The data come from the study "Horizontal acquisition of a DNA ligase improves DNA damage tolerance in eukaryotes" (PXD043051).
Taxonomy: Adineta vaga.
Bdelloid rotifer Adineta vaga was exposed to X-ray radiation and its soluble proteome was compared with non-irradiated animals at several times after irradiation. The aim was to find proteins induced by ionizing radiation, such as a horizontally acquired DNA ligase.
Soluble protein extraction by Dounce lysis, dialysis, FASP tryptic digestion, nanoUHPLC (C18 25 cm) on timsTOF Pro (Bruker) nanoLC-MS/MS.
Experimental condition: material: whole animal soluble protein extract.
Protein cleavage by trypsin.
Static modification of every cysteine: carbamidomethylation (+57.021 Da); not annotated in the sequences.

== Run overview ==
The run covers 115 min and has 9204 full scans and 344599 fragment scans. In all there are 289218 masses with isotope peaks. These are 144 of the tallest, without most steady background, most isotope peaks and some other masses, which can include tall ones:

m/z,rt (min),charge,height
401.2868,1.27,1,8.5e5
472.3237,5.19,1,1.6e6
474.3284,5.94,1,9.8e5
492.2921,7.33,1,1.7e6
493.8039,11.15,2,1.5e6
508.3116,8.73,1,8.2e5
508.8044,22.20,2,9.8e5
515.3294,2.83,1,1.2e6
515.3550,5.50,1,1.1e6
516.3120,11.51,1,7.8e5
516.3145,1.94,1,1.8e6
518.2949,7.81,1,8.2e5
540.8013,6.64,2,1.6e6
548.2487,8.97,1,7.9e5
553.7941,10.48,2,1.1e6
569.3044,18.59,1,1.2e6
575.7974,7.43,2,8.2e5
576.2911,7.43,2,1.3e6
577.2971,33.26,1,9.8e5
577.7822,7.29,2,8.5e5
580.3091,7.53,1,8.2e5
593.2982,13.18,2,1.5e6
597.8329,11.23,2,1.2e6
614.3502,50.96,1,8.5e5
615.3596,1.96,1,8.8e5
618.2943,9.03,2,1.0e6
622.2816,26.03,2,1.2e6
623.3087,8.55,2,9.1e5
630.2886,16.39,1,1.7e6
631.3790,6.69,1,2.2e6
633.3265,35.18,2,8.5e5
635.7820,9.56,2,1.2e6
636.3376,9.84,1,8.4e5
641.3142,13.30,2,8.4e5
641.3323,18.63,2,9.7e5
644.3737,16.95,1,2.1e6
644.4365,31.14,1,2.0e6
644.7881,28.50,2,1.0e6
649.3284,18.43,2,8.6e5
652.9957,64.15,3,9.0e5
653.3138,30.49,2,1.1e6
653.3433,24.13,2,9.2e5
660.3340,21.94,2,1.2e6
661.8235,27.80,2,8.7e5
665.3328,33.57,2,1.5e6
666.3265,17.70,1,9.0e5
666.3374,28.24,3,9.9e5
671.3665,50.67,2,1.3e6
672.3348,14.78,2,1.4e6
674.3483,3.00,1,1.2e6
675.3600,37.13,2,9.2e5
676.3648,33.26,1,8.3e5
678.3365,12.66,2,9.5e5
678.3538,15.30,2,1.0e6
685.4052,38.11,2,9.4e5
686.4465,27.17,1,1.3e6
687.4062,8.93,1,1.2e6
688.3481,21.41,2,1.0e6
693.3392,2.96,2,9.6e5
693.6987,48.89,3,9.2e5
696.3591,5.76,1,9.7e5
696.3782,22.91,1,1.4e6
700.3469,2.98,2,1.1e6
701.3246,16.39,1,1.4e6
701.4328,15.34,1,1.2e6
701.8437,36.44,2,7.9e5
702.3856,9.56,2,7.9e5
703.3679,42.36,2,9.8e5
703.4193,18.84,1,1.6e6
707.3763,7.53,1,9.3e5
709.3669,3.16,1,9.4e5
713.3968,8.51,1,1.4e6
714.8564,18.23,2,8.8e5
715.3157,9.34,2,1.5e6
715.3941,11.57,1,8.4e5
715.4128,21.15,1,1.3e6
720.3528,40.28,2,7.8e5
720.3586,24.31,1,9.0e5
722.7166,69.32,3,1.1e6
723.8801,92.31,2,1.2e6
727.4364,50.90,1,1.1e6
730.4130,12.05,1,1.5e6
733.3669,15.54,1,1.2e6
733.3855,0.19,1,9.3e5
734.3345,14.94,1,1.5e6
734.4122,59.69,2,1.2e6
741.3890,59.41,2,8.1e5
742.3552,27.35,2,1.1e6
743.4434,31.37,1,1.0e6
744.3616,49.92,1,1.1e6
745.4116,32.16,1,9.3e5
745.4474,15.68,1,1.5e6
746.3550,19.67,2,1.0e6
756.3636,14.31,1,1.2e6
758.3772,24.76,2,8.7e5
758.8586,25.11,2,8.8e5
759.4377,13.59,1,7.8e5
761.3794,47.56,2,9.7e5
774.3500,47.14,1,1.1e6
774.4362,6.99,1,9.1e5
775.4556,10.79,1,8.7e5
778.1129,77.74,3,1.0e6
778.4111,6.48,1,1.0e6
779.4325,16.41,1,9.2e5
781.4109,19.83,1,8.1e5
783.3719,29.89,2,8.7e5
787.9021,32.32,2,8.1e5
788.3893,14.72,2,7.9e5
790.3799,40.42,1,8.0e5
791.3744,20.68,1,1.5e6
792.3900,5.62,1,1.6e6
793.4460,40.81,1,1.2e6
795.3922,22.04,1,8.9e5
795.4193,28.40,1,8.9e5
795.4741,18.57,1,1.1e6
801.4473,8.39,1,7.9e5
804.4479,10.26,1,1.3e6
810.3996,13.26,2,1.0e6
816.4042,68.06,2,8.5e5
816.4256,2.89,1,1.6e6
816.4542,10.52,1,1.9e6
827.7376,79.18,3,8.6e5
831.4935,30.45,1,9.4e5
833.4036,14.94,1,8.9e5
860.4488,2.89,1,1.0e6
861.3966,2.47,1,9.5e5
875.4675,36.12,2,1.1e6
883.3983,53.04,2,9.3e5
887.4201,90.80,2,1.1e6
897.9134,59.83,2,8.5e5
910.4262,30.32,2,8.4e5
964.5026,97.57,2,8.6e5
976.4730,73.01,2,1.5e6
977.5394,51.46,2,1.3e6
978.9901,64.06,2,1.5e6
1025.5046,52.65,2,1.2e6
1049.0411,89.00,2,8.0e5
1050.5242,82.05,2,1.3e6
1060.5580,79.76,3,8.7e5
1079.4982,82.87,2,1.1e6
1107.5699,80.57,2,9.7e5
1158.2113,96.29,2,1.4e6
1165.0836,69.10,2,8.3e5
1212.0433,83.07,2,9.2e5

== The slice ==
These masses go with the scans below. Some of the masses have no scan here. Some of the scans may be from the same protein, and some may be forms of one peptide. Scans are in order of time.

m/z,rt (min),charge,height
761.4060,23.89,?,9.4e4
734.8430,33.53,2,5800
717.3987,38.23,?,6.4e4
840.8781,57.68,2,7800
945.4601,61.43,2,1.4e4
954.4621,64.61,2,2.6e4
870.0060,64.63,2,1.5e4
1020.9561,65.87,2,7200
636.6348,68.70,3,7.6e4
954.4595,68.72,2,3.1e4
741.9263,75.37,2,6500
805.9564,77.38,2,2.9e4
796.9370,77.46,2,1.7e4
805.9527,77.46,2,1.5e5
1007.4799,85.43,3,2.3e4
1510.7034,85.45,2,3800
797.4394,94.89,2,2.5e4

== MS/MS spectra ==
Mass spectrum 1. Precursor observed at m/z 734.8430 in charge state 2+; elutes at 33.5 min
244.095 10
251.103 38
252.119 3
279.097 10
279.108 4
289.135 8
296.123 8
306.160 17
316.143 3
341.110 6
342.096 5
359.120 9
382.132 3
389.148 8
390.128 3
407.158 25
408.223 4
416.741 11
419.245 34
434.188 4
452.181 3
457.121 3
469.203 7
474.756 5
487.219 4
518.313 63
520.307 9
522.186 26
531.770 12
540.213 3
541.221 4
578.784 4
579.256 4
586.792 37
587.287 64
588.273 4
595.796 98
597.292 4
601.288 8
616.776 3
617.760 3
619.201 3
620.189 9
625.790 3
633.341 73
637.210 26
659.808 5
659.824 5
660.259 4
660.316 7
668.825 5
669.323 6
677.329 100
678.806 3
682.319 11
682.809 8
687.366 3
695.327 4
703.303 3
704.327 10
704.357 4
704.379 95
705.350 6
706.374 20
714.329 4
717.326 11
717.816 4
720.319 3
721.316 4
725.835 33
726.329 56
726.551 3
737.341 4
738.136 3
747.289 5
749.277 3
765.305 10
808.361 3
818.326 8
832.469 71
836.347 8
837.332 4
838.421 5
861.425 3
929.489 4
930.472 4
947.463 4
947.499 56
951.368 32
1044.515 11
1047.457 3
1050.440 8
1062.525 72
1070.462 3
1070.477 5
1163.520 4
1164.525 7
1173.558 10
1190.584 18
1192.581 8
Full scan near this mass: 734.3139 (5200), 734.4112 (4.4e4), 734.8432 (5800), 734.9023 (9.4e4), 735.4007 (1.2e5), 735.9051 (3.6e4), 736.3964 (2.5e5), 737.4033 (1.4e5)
Proposed peptide: DYQDDKADVIMR
ID confidence: 99%
Peak assignments: 244.095 int QD, 251.103 a2, 279.097 b2, 289.135 y2-17, 306.160 y2, 359.120 int QDD, 389.148 b3-18, 390.128 b3-17, 407.158 b3, 408.223 y7-17^2+, 416.741 y7^2+, 419.245 y3, 487.219 int QDDK, 518.313 y4, 522.186 b4, 531.770 y9^2+, 586.792 y10-18^2+, 587.287 y10-17^2+, 595.796 y10^2+, 619.201 b5-18, 620.189 b5-17, 633.341 y5, 637.210 b5, 677.329 y11^2+, 704.379 y6, 725.835 parent-18^2+, 726.329 parent-17^2+, 747.289 b6-18, 765.305 b6, 818.326 b7-18, 832.469 y7, 836.347 b7, 929.489 y8-18, 930.472 y8-17, 947.499 y8, 951.368 b8, 1044.515 y9-18, 1050.440 b9, 1062.525 y9, 1163.520 b10, 1173.558 y10-17, 1190.584 y10

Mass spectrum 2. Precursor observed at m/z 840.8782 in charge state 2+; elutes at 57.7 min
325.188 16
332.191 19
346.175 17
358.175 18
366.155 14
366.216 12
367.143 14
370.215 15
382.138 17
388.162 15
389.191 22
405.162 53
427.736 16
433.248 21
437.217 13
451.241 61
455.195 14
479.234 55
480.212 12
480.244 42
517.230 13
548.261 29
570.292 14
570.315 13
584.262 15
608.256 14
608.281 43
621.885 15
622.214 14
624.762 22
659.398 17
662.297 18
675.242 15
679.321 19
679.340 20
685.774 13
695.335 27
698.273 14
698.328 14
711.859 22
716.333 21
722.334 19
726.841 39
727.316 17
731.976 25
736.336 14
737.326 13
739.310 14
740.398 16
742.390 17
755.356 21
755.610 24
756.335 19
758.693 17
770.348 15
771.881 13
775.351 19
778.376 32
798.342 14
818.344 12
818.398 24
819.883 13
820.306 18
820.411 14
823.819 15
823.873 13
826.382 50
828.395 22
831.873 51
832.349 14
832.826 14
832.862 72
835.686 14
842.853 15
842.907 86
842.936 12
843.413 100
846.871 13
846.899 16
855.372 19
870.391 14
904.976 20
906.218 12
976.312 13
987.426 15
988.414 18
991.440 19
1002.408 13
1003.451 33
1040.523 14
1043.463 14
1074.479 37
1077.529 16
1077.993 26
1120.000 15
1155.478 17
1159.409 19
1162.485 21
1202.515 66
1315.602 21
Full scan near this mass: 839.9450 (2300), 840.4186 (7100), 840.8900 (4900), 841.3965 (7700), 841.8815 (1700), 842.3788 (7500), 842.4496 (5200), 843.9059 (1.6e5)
Proposed peptide: GNGHLEAFCFDTAGGK
ID confidence: 99%
Peak assignments: 332.191 y4, 366.155 b4, 433.248 y5, 437.217 int GHLE, 451.241 a5, 479.234 b5, 548.261 y6, 608.281 b6, 624.762 b11^2+, 662.297 b7-17, 679.321 b7, 695.335 y7, 726.841 y13^2+, 739.310 b14^2+, 755.356 y14^2+, 826.382 b8, 831.873 parent-18^2+, 832.349 parent-17^2+, 855.372 y8, 1202.515 y11, 1315.602 y12

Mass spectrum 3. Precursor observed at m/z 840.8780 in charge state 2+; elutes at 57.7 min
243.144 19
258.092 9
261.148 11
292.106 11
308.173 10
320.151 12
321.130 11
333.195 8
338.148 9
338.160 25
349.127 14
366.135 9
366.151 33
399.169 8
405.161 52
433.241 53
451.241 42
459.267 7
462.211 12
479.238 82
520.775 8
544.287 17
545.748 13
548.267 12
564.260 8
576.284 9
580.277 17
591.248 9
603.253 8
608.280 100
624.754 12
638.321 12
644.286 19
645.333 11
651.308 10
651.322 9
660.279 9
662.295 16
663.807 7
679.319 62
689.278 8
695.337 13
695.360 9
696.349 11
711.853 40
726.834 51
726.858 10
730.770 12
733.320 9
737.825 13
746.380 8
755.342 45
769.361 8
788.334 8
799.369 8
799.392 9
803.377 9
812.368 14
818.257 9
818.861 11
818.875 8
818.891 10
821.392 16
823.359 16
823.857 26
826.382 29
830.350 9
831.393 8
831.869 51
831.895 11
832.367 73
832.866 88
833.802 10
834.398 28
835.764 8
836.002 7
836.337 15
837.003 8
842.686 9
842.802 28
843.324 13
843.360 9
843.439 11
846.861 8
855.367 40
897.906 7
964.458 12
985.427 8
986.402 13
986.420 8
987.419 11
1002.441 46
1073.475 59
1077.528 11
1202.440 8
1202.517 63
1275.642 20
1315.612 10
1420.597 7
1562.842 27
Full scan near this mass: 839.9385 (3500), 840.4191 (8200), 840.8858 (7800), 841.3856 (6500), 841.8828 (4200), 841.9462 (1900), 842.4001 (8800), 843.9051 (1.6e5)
The same precursor as scan 2 and at about the same time. Recurring here: that scan's y5, y6, y7, y8, y11, y12, y13^2+ and y14^2+.
Proposed peptide: GNGHLEAFCFDTAGGK
ID confidence: 99%
Peak assignments: 243.144 y3-18, 308.173 int GHL, 338.160 a4, 349.127 b4-17, 366.151 b4, 433.241 y5, 451.241 a5, 462.211 b5-17, 479.238 b5, 548.267 y6, 591.248 b6-17, 608.280 b6, 624.754 b11^2+, 651.322 a7, 662.295 b7-17, 679.319 b7, 695.337 y7, 726.834 y13^2+, 755.342 y14^2+, 812.368 y15^2+, 826.382 b8, 831.869 parent-18^2+, 832.367 parent-17^2+, 832.866 parent-17^2+ isotope, 855.367 y8, 986.420 b9, 1002.441 y9, 1073.475 y10, 1202.517 y11, 1315.612 y12, 1420.597 b13

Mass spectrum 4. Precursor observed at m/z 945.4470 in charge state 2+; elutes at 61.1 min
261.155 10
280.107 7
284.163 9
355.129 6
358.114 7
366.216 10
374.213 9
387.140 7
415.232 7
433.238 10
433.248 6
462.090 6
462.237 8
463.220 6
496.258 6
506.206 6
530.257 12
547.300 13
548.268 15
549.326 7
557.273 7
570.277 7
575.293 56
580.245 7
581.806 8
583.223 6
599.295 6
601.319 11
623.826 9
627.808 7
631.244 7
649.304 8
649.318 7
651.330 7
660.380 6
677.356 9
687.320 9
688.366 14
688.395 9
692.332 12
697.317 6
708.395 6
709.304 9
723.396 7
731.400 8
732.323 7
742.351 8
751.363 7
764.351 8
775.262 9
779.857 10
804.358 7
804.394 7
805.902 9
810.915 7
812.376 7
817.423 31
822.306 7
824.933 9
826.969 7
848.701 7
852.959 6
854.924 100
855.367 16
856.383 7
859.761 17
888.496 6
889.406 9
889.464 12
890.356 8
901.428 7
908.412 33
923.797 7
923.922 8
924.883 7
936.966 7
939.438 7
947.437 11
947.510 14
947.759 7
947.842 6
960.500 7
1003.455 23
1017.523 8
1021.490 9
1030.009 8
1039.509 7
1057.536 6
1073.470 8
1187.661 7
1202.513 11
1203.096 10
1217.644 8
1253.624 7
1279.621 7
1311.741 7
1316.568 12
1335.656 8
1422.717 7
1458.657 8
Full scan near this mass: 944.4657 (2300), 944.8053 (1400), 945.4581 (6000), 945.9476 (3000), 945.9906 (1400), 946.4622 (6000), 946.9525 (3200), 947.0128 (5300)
Proposed peptide: ILGN(-17.03)GHLEAFCFDTAGGK
ID confidence: 35%
Peak assignments: 261.155 y3, 415.232 y5-18, 433.238 y5, 530.257 y6-18, 547.300 a6, 548.268 y6, 575.293 b6, 649.304 y12-18^2+, 779.857 b14^2+, 817.423 b8, 855.367 y8, 1017.523 b10-18, 1073.470 y10, 1202.513 y11

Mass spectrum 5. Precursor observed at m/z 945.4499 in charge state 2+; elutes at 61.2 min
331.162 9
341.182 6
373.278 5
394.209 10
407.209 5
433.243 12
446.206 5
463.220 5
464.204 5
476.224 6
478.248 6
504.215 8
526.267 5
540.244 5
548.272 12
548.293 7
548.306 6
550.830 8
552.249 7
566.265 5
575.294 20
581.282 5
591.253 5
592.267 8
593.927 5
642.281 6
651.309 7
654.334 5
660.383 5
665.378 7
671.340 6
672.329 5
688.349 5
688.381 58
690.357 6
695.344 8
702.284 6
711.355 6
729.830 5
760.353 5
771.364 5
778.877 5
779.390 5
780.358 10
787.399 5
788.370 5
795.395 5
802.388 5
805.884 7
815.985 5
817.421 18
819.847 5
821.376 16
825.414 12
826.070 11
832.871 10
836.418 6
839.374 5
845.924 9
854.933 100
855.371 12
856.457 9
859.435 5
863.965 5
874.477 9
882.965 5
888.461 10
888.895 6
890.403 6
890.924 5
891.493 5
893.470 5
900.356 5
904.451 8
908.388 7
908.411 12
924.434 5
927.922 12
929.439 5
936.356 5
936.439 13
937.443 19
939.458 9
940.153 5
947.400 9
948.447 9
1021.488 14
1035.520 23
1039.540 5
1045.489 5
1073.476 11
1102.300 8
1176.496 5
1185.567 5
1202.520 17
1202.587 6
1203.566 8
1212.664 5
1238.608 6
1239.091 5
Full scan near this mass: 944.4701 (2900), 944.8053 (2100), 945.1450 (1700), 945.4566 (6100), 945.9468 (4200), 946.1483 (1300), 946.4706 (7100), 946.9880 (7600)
Against scan 2, this peptide measures about 209.14 Da heavier. The peaks in common include scan 2's y5, y6, y7, y8 and y11. Shifted by that mass: scan 2's b4 to 575.294 (b6 here), b5 to 688.381 (b7 here), b6 to 817.421 (b8 here), b7 to 888.461 (b9 here), b8 to 1035.520 (b10 here).
Proposed peptide: ILGN(-17.03)GHLEAFCFDTAGGK
ID confidence: 70%
Peak assignments: 433.243 y5, 548.272 y6, 575.294 b6, 660.383 a7, 688.381 b7, 695.344 y7, 817.421 b8, 855.371 y8, 888.461 b9, 888.895 y17^2+, 936.439 parent-18^2+, 1035.520 b10, 1073.476 y10, 1202.520 y11

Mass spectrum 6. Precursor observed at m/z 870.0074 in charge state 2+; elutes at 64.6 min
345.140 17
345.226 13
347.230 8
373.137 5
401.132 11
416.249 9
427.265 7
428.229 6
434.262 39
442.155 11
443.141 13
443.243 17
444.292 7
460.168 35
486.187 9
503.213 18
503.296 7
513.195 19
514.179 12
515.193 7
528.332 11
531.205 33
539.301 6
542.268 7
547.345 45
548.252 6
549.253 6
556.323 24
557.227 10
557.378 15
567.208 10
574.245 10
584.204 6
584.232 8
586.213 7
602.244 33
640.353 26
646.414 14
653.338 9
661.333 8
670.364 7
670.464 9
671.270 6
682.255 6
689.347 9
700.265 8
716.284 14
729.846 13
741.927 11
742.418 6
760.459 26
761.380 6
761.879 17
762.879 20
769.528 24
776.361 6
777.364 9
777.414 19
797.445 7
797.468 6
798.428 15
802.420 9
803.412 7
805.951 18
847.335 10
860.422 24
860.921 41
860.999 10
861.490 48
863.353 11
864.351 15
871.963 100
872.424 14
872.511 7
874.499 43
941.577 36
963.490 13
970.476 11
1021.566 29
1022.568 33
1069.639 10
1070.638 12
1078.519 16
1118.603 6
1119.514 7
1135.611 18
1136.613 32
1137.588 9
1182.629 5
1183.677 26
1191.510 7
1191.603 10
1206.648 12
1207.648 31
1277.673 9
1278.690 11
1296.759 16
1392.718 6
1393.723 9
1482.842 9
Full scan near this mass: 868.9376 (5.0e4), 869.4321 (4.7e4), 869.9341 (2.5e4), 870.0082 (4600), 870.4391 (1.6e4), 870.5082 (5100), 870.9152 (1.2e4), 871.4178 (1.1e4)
Proposed peptide: KQWINQGDVILVGLR
ID confidence: 99%
Peak assignments: 345.226 y3, 427.265 y4-17, 428.229 b7^2+, 434.262 y8-17^2+, 443.243 b3, 444.292 y4, 528.332 a4, 539.301 b4-17, 556.323 b4, 557.378 y5, 653.338 b5-17, 670.364 b5, 670.464 y6, 741.927 y13^2+, 769.528 y7, 797.445 y14-17^2+, 798.428 b6, 805.951 y14^2+, 860.999 parent-18^2+, 861.490 parent-17^2+, 941.577 y9, 970.476 b8, 1069.639 y10, 1070.638 y10 isotope, 1182.629 b10, 1183.677 y11, 1278.690 b11-17, 1296.759 y12, 1482.842 y13
Likely co-fragmented peptide: VDFWLDWHHTNLR, 2+, precursor 869.93. Ions: 503.296 y4, 548.252 b4, 640.353 y5, 661.333 b5, 776.361 b6, 777.414 y6, 963.490 y7, 1078.519 y8, 1191.603 y9

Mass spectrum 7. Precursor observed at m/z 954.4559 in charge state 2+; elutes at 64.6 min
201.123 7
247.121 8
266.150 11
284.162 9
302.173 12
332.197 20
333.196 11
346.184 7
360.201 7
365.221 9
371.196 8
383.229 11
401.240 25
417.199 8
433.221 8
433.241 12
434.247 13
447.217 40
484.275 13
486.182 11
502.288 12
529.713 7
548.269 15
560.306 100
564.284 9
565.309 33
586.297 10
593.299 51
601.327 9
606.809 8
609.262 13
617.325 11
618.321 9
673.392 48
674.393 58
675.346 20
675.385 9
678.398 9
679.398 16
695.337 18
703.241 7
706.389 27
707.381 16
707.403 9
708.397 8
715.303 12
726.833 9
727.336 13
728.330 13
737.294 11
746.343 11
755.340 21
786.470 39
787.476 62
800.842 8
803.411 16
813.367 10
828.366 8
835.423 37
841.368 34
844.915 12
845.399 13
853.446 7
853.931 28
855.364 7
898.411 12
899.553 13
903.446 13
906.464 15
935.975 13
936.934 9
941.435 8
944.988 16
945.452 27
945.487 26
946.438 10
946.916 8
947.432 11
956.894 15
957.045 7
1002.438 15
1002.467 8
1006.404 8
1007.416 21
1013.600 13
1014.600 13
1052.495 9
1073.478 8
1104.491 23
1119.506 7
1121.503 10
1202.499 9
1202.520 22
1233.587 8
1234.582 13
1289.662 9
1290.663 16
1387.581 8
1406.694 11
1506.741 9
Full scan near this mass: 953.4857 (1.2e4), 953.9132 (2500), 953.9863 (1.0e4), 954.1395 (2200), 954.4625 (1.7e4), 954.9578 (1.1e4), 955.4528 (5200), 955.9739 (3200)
Against scan 2, this peptide measures about 227.16 Da heavier. Shared peaks include that scan's y4, y5, y6, y7, y8, y11, y13^2+ and y14^2+. Shifted by that mass: scan 2's b4 to 593.299 (b6 here), b5 to 706.389 (b7 here), b6 to 835.423 (b8 here), b7 to 906.464 (b9 here).
Proposed peptide: ILGN(+0.98)GHLEAFCFDTAGGK
ID confidence: 98%
Peak assignments: 332.197 y4, 433.241 y5, 548.269 y6, 565.309 a6, 593.299 b6, 678.398 a7, 695.337 y7, 706.389 b7, 726.833 y13^2+, 727.336 y13^2+ isotope, 746.343 y14-18^2+, 755.340 y14^2+, 835.423 b8, 841.368 y16^2+, 855.364 y8, 906.464 b9, 945.452 parent-18^2+, 1002.438 y9, 1073.478 y10, 1202.520 y11

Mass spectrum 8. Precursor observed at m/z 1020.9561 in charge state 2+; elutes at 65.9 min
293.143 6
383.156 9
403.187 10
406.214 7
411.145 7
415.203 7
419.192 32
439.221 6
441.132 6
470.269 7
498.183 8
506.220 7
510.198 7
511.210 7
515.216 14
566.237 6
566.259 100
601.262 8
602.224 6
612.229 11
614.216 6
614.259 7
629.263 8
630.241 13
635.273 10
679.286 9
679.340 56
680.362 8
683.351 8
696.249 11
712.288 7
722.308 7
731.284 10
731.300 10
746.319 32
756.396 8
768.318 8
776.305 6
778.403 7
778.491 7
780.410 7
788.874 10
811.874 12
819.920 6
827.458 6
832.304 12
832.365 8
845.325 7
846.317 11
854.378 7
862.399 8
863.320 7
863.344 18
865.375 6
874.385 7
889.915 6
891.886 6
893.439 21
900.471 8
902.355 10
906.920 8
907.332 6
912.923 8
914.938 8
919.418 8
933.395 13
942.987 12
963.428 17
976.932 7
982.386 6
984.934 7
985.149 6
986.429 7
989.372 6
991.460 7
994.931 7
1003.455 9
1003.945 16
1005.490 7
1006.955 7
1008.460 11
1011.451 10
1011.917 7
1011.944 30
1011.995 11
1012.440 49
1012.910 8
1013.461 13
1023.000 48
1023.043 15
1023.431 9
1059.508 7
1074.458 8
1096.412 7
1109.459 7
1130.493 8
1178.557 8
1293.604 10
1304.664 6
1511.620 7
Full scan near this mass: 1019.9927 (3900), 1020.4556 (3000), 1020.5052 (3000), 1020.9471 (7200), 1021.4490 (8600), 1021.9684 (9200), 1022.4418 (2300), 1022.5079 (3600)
Proposed peptide: ESTTNNTDGLDDVIFDER
ID confidence: 99%
Peak assignments: 419.192 y3, 515.216 b5-18, 566.259 y4, 629.263 b6-18, 630.241 b6-17, 679.340 y5, 731.284 b7-17, 778.403 y6, 811.874 y14^2+, 845.325 b8-18, 846.317 b8-17, 862.399 y15^2+, 863.344 b8, 893.439 y7, 902.355 b9-18, 912.923 y16^2+, 1008.460 y8, 1011.944 parent-18^2+, 1012.440 parent-17^2+, 1178.557 y10, 1293.604 y11

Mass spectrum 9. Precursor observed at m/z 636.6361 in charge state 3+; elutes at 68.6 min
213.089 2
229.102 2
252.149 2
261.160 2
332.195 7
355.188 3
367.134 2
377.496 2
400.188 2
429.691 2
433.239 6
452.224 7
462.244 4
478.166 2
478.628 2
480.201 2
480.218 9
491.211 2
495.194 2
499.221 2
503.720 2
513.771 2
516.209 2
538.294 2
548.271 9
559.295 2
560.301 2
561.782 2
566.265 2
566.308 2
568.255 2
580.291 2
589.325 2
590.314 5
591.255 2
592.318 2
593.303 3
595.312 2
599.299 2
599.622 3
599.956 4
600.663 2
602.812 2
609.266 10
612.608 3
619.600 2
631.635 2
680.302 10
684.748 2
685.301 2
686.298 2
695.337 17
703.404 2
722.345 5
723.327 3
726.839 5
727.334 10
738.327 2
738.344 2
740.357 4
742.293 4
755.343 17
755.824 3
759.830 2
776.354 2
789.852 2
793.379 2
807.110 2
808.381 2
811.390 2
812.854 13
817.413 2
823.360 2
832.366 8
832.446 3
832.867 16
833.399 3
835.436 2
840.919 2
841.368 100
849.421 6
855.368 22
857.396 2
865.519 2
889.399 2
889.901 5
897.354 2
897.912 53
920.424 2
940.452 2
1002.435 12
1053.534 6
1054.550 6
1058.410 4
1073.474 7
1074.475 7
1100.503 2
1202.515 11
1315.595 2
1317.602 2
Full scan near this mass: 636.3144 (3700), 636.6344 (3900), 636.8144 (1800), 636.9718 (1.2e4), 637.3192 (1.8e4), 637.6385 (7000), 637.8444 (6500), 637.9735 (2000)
The same neutral mass as scan 7, in a different charge state, but 4 min later. The peaks in common include that scan's y7, y8, y9, y10, y11, y13^2+, y14^2+ and y16^2+.
Proposed peptide: ILGN(+0.98)GHLEAFCFDTAGGK
ID confidence: 99%
Peak assignments: 261.160 y3, 332.195 y4, 367.134 int GN(+0.98)GH, 433.239 y5, 548.271 y6, 593.303 b6, 695.337 y7, 726.839 y13^2+, 738.327 b13^2+, 755.343 y14^2+, 812.854 y15^2+, 817.413 b8-18, 832.366 y16-18^2+, 832.867 y16-17^2+, 835.436 b8, 841.368 y16^2+, 855.368 y8, 889.399 y17-17^2+, 897.912 y17^2+, 1002.435 y9, 1053.534 b10, 1073.474 y10, 1074.475 y10 isotope, 1202.515 y11, 1315.595 y12

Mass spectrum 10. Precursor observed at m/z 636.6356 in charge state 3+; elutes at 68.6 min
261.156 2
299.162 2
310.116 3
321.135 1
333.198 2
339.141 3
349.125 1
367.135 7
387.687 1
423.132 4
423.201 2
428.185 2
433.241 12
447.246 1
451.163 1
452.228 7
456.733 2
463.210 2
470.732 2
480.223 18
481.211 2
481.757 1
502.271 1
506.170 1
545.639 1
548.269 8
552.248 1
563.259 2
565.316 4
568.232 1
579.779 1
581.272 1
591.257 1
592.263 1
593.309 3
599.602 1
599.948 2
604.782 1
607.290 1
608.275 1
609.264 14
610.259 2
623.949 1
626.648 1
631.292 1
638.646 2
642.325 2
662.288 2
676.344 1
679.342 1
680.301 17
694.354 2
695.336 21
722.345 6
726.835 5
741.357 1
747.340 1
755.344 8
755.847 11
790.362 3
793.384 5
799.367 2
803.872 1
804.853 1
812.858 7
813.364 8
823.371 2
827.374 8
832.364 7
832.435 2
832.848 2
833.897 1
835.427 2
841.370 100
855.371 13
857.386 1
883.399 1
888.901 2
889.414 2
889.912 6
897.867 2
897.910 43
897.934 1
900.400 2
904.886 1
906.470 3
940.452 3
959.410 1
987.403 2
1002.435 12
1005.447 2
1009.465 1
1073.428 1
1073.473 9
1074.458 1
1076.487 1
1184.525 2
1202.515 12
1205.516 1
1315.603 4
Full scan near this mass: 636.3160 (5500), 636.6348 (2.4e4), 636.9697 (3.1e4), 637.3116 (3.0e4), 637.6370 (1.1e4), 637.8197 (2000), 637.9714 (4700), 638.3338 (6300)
Same precursor as scan 9 and at about the same time. Recurring here: scan 9's y10, y11, y12, y13^2+, y14^2+, y15^2+, y16^2+ and y17^2+.
Proposed peptide: ILGN(+0.98)GHLEAFCFDTAGGK
ID confidence: 98%
Peak assignments: 261.156 y3, 310.116 int N(+0.98)GH, 367.135 int GN(+0.98)GH, 423.132 int CFD, 423.201 int N(+0.98)GHL, 428.185 y8^2+, 433.241 y5, 548.269 y6, 593.309 b6, 607.290 b11^2+, 695.336 y7, 726.835 y13^2+, 755.344 y14^2+, 755.847 y14^2+ isotope, 812.858 y15^2+, 813.364 y15^2+ isotope, 832.364 y16-18^2+, 832.848 y16-17^2+, 835.427 b8, 841.370 y16^2+, 855.371 y8, 888.901 y17-18^2+, 897.910 y17^2+, 906.470 b9, 1002.435 y9, 1073.473 y10, 1202.515 y11, 1315.603 y12

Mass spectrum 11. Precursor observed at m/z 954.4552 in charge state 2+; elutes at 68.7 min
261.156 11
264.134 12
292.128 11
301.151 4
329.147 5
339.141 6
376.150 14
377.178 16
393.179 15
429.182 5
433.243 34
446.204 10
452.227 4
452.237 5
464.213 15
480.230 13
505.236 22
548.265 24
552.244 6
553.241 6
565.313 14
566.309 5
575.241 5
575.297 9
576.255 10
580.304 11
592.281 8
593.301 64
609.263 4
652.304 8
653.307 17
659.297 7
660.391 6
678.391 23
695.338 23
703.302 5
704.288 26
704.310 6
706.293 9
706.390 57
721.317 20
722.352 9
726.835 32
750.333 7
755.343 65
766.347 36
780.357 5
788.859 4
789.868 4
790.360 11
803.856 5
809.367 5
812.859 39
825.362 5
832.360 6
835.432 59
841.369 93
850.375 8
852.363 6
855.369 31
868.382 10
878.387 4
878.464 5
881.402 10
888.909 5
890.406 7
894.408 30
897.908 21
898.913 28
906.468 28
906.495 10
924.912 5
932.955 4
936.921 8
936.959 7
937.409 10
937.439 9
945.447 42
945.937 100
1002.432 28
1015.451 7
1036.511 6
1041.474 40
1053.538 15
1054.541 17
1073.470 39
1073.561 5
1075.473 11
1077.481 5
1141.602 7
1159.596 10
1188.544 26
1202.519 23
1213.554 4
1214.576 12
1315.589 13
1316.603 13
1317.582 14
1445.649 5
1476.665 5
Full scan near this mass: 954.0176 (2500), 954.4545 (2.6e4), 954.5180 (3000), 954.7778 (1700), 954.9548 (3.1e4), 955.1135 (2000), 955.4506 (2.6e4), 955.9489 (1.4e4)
Same precursor as scan 7, but 4 min later. The peaks in common include that scan's y7, y8, y9, y10, y11, y13^2+, y14^2+ and y16^2+.
Proposed peptide: ILGN(+0.98)GHLEAFCFDTAGGK
ID confidence: 99%
Peak assignments: 261.156 y3, 433.243 y5, 548.265 y6, 565.313 a6, 575.297 b6-18, 593.301 b6, 678.391 a7, 695.338 y7, 706.390 b7, 726.835 y13^2+, 755.343 y14^2+, 780.357 b14-17^2+, 788.859 b14^2+, 803.856 y15-18^2+, 812.859 y15^2+, 832.360 y16-18^2+, 835.432 b8, 841.369 y16^2+, 855.369 y8, 881.402 b17^2+, 888.909 y17-18^2+, 897.908 y17^2+, 906.468 b9, 945.447 parent-18^2+, 945.937 parent-17^2+, 1002.432 y9, 1036.511 b10-17, 1053.538 b10, 1054.541 b10 isotope, 1073.470 y10, 1202.519 y11, 1213.554 b11, 1315.589 y12, 1316.603 y12 isotope

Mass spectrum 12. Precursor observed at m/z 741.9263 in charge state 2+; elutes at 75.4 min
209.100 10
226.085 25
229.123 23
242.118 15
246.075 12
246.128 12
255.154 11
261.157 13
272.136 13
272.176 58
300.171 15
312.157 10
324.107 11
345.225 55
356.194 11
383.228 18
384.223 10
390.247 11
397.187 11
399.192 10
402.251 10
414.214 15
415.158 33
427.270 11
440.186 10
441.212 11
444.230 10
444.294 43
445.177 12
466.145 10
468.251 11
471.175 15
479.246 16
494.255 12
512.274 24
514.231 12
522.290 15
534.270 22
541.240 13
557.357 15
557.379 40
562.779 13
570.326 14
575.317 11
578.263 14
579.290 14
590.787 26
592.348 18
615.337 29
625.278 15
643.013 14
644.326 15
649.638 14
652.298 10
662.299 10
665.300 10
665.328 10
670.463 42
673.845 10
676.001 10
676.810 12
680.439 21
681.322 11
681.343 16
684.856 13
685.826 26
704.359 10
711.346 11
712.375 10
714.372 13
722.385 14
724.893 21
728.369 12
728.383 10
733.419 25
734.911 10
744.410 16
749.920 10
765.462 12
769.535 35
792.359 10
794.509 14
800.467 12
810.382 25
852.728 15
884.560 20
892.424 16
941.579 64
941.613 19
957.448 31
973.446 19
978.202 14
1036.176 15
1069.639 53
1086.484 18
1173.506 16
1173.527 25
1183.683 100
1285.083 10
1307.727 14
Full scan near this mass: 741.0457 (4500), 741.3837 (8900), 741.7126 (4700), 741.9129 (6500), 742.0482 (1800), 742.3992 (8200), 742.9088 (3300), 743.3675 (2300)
Compared with scan 6, this peptide measures about 256.16 Da lighter. The peaks in common include scan 6's y3, y4, y5, y6, y7, y9, y10 and y11.
Proposed peptide: WINQGDVILVGLR
ID confidence: 99%
Peak assignments: 272.176 a2, 300.171 b2, 345.225 y3, 356.194 int INQ, 397.187 b3-17, 414.214 b3, 415.158 int NQGD, 427.270 y4-17, 444.294 y4, 557.379 y5, 592.348 y11^2+, 670.463 y6, 733.419 parent-17^2+, 769.535 y7, 884.560 y8, 941.579 y9, 1069.639 y10, 1183.683 y11

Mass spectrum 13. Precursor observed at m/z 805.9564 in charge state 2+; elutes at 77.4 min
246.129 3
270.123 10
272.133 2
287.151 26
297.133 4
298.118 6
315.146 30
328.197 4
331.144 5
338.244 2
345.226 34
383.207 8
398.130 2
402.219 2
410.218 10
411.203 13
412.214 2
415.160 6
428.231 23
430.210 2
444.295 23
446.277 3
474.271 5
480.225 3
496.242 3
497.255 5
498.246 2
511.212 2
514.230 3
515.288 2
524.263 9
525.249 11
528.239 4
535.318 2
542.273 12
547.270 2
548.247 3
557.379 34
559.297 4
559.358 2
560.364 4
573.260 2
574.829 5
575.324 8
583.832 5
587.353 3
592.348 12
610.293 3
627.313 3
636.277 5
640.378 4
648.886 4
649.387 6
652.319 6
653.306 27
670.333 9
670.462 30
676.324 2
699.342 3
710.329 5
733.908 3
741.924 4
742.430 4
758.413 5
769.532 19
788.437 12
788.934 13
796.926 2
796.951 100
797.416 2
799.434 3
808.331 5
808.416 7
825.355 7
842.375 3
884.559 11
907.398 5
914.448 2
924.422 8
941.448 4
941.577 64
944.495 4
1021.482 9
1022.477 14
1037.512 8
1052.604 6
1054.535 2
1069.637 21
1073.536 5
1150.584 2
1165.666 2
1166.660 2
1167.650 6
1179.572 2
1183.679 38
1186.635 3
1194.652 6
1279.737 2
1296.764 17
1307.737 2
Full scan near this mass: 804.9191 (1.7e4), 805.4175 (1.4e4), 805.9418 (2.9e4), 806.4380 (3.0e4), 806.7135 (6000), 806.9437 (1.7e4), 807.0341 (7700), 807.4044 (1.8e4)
Compared with scan 12, the neutral mass is about 128.06 Da heavier. The peaks in common include that scan's y5, y6, y7, y8, y9, y10, y11 and y11^2+. Moved by the same mass: that scan's b2 to 428.231 (b3 here), b3 to 542.273 (b4 here).
Proposed peptide: QWINQGDVILVGLR
ID confidence: 99%
Peak assignments: 287.151 a2, 297.133 b2-18, 298.118 b2-17, 315.146 b2, 328.197 y3-17, 345.226 y3, 410.218 b3-18, 411.203 b3-17, 415.160 int NQGD, 428.231 b3, 444.295 y4, 524.263 b4-18, 525.249 b4-17, 535.318 y10^2+, 542.273 b4, 557.379 y5, 583.832 y11-17^2+, 592.348 y11^2+, 640.378 y12-17^2+, 648.886 y12^2+, 649.387 y12^2+ isotope, 652.319 b5-18, 653.306 b5-17, 670.333 b5, 670.462 y6, 710.329 b6-17, 741.924 y13^2+, 742.430 y13^2+ isotope, 769.532 y7, 796.951 parent-18^2+, 825.355 b7-17, 842.375 b7, 884.559 y8, 924.422 b8-17, 941.448 b8, 941.577 y9, 1037.512 b9-17, 1052.604 y10-17, 1054.535 b9, 1069.637 y10, 1150.584 b10-17, 1165.666 y11-18, 1166.660 y11-17, 1183.679 y11, 1279.737 y12-17, 1296.764 y12

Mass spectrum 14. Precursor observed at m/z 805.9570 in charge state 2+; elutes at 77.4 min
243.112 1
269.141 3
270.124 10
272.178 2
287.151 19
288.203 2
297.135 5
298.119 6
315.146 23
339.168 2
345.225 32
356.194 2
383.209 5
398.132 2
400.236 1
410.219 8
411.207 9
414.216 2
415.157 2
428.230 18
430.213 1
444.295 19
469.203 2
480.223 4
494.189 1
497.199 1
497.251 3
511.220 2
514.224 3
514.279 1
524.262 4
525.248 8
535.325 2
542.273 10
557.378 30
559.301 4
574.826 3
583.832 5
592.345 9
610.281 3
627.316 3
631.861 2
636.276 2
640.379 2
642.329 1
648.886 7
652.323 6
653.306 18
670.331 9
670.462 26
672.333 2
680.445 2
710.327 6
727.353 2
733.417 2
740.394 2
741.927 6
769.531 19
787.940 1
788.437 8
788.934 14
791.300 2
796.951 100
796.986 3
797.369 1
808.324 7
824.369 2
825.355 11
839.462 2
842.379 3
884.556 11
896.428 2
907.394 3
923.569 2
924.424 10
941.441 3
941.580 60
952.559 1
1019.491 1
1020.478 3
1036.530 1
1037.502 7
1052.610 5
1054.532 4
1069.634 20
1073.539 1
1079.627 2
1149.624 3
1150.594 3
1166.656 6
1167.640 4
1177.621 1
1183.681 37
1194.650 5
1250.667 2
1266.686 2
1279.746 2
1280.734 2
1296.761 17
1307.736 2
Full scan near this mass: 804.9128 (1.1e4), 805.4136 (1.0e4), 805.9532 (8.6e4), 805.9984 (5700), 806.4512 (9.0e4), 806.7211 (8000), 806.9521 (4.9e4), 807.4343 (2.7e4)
The same precursor as scan 13 and at about the same time. Shared peaks include scan 13's y9, y10, y10^2+, y11, y11^2+, y12, y12^2+ and y13^2+.
Proposed peptide: QWINQGDVILVGLR
ID confidence: 99%
Peak assignments: 287.151 a2, 288.203 y2, 297.135 b2-18, 298.119 b2-17, 315.146 b2, 345.225 y3, 356.194 int INQ, 400.236 a3, 410.219 b3-18, 411.207 b3-17, 414.216 int WIN, 415.157 int NQGD, 428.230 b3, 444.295 y4, 514.279 a4, 524.262 b4-18, 525.248 b4-17, 535.325 y10^2+, 542.273 b4, 557.378 y5, 583.832 y11-17^2+, 592.345 y11^2+, 640.379 y12-17^2+, 648.886 y12^2+, 652.323 b5-18, 653.306 b5-17, 670.331 b5, 670.462 y6, 710.327 b6-17, 727.353 b6, 733.417 y13-17^2+, 741.927 y13^2+, 769.531 y7, 796.951 parent-18^2+, 824.369 b7-18, 825.355 b7-17, 842.379 b7, 884.556 y8, 923.569 y9-18, 924.424 b8-17, 941.441 b8, 941.580 y9, 1036.530 b9-18, 1037.502 b9-17, 1052.610 y10-17, 1054.532 b9, 1069.634 y10, 1150.594 b10-17, 1166.656 y11-17, 1183.681 y11, 1266.686 b11, 1279.746 y12-17, 1296.761 y12

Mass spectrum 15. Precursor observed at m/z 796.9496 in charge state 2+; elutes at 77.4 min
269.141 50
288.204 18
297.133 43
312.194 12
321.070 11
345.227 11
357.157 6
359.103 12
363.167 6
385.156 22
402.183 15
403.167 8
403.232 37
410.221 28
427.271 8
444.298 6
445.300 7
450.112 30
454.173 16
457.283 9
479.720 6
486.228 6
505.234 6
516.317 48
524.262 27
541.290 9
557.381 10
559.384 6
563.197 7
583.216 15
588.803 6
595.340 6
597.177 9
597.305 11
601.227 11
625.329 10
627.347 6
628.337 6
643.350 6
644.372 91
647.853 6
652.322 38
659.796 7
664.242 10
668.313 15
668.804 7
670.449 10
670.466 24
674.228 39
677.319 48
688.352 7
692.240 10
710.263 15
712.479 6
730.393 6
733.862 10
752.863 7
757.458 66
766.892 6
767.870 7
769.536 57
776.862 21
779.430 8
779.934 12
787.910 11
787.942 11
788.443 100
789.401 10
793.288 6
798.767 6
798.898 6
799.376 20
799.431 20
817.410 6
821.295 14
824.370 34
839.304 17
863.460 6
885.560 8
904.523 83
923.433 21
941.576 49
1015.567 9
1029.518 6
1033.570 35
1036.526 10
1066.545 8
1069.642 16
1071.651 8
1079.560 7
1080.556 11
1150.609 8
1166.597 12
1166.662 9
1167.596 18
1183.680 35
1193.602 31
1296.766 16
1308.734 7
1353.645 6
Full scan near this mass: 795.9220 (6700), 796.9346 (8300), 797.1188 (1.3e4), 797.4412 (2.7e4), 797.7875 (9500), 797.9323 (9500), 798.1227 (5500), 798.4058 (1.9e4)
Proposed peptide: not identified

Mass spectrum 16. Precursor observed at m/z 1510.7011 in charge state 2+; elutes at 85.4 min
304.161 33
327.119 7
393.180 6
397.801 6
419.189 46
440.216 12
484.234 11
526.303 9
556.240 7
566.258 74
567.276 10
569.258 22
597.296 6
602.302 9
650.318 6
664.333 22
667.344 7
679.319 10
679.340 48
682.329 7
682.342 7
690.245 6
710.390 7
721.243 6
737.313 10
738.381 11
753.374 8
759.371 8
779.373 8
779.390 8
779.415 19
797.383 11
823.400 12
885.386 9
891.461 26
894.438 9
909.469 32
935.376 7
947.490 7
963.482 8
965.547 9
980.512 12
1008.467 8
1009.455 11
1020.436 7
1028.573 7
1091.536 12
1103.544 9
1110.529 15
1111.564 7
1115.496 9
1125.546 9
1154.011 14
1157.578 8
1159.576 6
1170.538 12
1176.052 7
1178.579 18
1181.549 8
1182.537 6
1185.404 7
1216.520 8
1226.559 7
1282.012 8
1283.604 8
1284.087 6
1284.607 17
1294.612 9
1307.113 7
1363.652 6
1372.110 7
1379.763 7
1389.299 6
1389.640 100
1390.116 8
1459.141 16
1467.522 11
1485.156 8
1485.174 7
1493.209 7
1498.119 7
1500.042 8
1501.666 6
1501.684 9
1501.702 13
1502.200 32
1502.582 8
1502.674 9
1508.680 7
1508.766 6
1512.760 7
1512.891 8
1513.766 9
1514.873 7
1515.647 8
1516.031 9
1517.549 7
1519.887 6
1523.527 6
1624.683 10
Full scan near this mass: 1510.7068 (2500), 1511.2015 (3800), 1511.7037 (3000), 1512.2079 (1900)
Compared with scan 8, this peptide measures about 979.49 Da heavier. The peaks in common include that scan's y3, y4, y5, y8 and y10.
Proposed peptide: EIPDNINIAESTTNNTDGLDDVIFDER
ID confidence: 99%
Peak assignments: 304.161 y2, 419.189 y3, 440.216 int IPDN, 566.258 y4, 569.258 b5, 664.333 b6-18, 667.344 int PDNINI, 679.340 y5, 682.342 b6, 891.461 b8-18, 909.469 b8, 963.482 b9-17, 980.512 b9, 1008.467 y8, 1091.536 b10-18, 1103.544 y9-18, 1178.579 y10, 1283.604 y23^2+, 1389.640 y25^2+, 1501.702 parent-18^2+, 1502.200 parent-17^2+, 1508.680 y13

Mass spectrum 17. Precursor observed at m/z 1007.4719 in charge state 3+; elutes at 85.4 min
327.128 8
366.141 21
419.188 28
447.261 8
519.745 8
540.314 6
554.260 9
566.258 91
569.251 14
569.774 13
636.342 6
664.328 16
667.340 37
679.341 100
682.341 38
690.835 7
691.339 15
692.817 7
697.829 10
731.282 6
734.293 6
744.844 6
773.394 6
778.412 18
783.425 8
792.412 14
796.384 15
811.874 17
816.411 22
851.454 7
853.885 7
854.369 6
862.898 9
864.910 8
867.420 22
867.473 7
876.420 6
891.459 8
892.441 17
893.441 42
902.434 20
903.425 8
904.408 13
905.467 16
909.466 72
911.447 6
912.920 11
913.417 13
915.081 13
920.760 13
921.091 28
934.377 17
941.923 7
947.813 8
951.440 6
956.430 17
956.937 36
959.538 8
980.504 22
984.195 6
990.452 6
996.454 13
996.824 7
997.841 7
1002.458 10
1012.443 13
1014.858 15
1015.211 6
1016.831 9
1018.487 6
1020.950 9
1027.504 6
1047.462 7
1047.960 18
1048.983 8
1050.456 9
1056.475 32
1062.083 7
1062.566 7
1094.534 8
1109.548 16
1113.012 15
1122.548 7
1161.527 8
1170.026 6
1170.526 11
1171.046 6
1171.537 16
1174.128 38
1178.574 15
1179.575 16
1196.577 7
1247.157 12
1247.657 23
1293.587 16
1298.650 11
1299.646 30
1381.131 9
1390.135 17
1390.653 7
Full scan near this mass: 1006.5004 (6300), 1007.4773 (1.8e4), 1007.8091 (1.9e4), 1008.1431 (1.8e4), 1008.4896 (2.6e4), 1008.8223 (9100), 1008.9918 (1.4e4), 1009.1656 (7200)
Same neutral mass as scan 16, at another charge and at about the same time. Shared peaks include that scan's b5, b6, b8, b9, y3, y4, y5 and y10.
Proposed peptide: EIPDNINIAESTTNNTDGLDDVIFDER
ID confidence: 99%
Peak assignments: 327.128 int PDN, 419.188 y3, 554.260 int PDNIN, 566.258 y4, 569.251 b5, 664.328 b6-18, 667.340 int PDNINI, 679.341 y5, 682.341 b6, 697.829 y12^2+, 778.412 y6, 796.384 b7, 811.874 y14^2+, 853.885 y15-17^2+, 876.420 y7-17, 891.459 b8-18, 892.441 b8-17, 893.441 y7, 904.408 y16-17^2+, 909.466 b8, 912.920 y16^2+, 913.417 y16^2+ isotope, 956.430 y17^2+, 956.937 y17^2+ isotope, 980.504 b9, 990.452 y8-18, 1012.443 y18-17^2+, 1020.950 y18^2+, 1047.462 y19-18^2+, 1047.960 y19-17^2+, 1056.475 y19^2+, 1109.548 b10, 1113.012 y20^2+, 1161.527 y10-17, 1170.026 y21^2+, 1170.526 y21^2+ isotope, 1178.574 y10, 1179.575 y10 isotope, 1196.577 b11, 1293.587 y11, 1381.131 y25-17^2+

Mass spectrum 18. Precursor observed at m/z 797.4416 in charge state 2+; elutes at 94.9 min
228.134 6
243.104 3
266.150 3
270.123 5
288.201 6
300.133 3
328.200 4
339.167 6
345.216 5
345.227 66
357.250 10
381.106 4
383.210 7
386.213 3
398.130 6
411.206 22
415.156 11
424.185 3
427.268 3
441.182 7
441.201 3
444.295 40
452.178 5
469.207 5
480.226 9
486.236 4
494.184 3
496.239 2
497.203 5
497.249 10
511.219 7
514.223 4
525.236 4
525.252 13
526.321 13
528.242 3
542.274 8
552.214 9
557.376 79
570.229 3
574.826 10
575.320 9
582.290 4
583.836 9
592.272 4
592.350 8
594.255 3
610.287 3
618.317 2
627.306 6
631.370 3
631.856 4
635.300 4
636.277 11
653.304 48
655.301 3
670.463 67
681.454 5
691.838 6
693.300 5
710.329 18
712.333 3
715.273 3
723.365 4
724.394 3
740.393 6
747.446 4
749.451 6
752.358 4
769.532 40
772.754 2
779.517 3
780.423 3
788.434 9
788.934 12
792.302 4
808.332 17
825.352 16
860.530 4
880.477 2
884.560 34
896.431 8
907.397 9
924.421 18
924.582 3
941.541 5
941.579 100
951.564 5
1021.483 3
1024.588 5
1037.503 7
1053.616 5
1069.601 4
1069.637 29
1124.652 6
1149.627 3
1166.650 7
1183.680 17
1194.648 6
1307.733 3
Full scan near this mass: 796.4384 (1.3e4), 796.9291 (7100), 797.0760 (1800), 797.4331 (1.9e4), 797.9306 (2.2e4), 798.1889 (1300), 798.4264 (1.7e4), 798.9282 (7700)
Compared with scan 13, this peptide measures about 17.03 Da lighter. Shared peaks include that scan's y5, y6, y7, y8, y9, y10, y11 and y11^2+. Moved by the same mass: that scan's b3 to 411.206, b4 to 525.252, b5 to 653.304, b7 to 825.352, b8 to 924.421.
Proposed peptide: (-17.03)-QWINQGDVILVGLR
ID confidence: 99%
Peak assignments: 228.134 int IN, 270.123 a2, 288.201 y2, 300.133 int NQG, 328.200 y3-17, 345.227 y3, 383.210 a3, 411.206 b3, 415.156 int NQGD, 427.268 y4-17, 444.295 y4, 497.249 a4, 525.252 b4, 526.321 y10-18^2+, 542.274 int WINQ, 557.376 y5, 583.836 y11-17^2+, 592.350 y11^2+, 635.300 b5-18, 636.277 b5-17, 653.304 b5, 670.463 y6, 693.300 b6-17, 710.329 b6, 769.532 y7, 788.434 parent-18^2+, 788.934 parent-17^2+, 808.332 b7-17, 825.352 b7, 884.560 y8, 896.431 a8, 907.397 b8-17, 924.421 b8, 941.579 y9, 1037.503 b9, 1069.637 y10, 1166.650 y11-17, 1183.680 y11

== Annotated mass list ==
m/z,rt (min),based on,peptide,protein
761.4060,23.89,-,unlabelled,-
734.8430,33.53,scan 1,DYQDDKADVIMR,S1-like domain-containing protein (A0A814LKG9)
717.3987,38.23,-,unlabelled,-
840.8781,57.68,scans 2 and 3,GNGHLEAFCFDTAGGK,S1-like domain-containing protein (A0A814LKG9)
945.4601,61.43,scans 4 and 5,ILGN(-17.03)GHLEAFCFDTAGGK (uncertain),"S1-like domain-containing protein (A0A814LKG9), if the peptide is right"
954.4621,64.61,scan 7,ILGN(+0.98)GHLEAFCFDTAGGK,S1-like domain-containing protein (A0A814LKG9)
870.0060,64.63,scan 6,KQWINQGDVILVGLR,S1-like domain-containing protein (A0A814LKG9)
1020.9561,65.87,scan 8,ESTTNNTDGLDDVIFDER,S1-like domain-containing protein (A0A814LKG9)
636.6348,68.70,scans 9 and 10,ILGN(+0.98)GHLEAFCFDTAGGK,S1-like domain-containing protein (A0A814LKG9)
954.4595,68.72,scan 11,ILGN(+0.98)GHLEAFCFDTAGGK,S1-like domain-containing protein (A0A814LKG9)
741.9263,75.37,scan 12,WINQGDVILVGLR,S1-like domain-containing protein (A0A814LKG9)
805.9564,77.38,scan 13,QWINQGDVILVGLR,S1-like domain-containing protein (A0A814LKG9)
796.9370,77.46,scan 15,unlabelled,-
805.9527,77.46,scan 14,QWINQGDVILVGLR,S1-like domain-containing protein (A0A814LKG9)
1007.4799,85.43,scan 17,EIPDNINIAESTTNNTDGLDDVIFDER,S1-like domain-containing protein (A0A814LKG9)
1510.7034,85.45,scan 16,EIPDNINIAESTTNNTDGLDDVIFDER,S1-like domain-containing protein (A0A814LKG9)
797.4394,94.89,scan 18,(-17.03)-QWINQGDVILVGLR,S1-like domain-containing protein (A0A814LKG9)

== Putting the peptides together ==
- Scans 1, 2, 3, 6, 7, 8, 9, 10, 11, 12, 13, 14, 16, 17 and 18: 8 peptides of S1-like domain-containing protein (IZO911_LOCUS21159, A0A814LKG9, Adineta steineri). These scans cover residues 96-113, 126-152 and 166-192 of its 285 residues. Scans 4 and 5 may belong here too.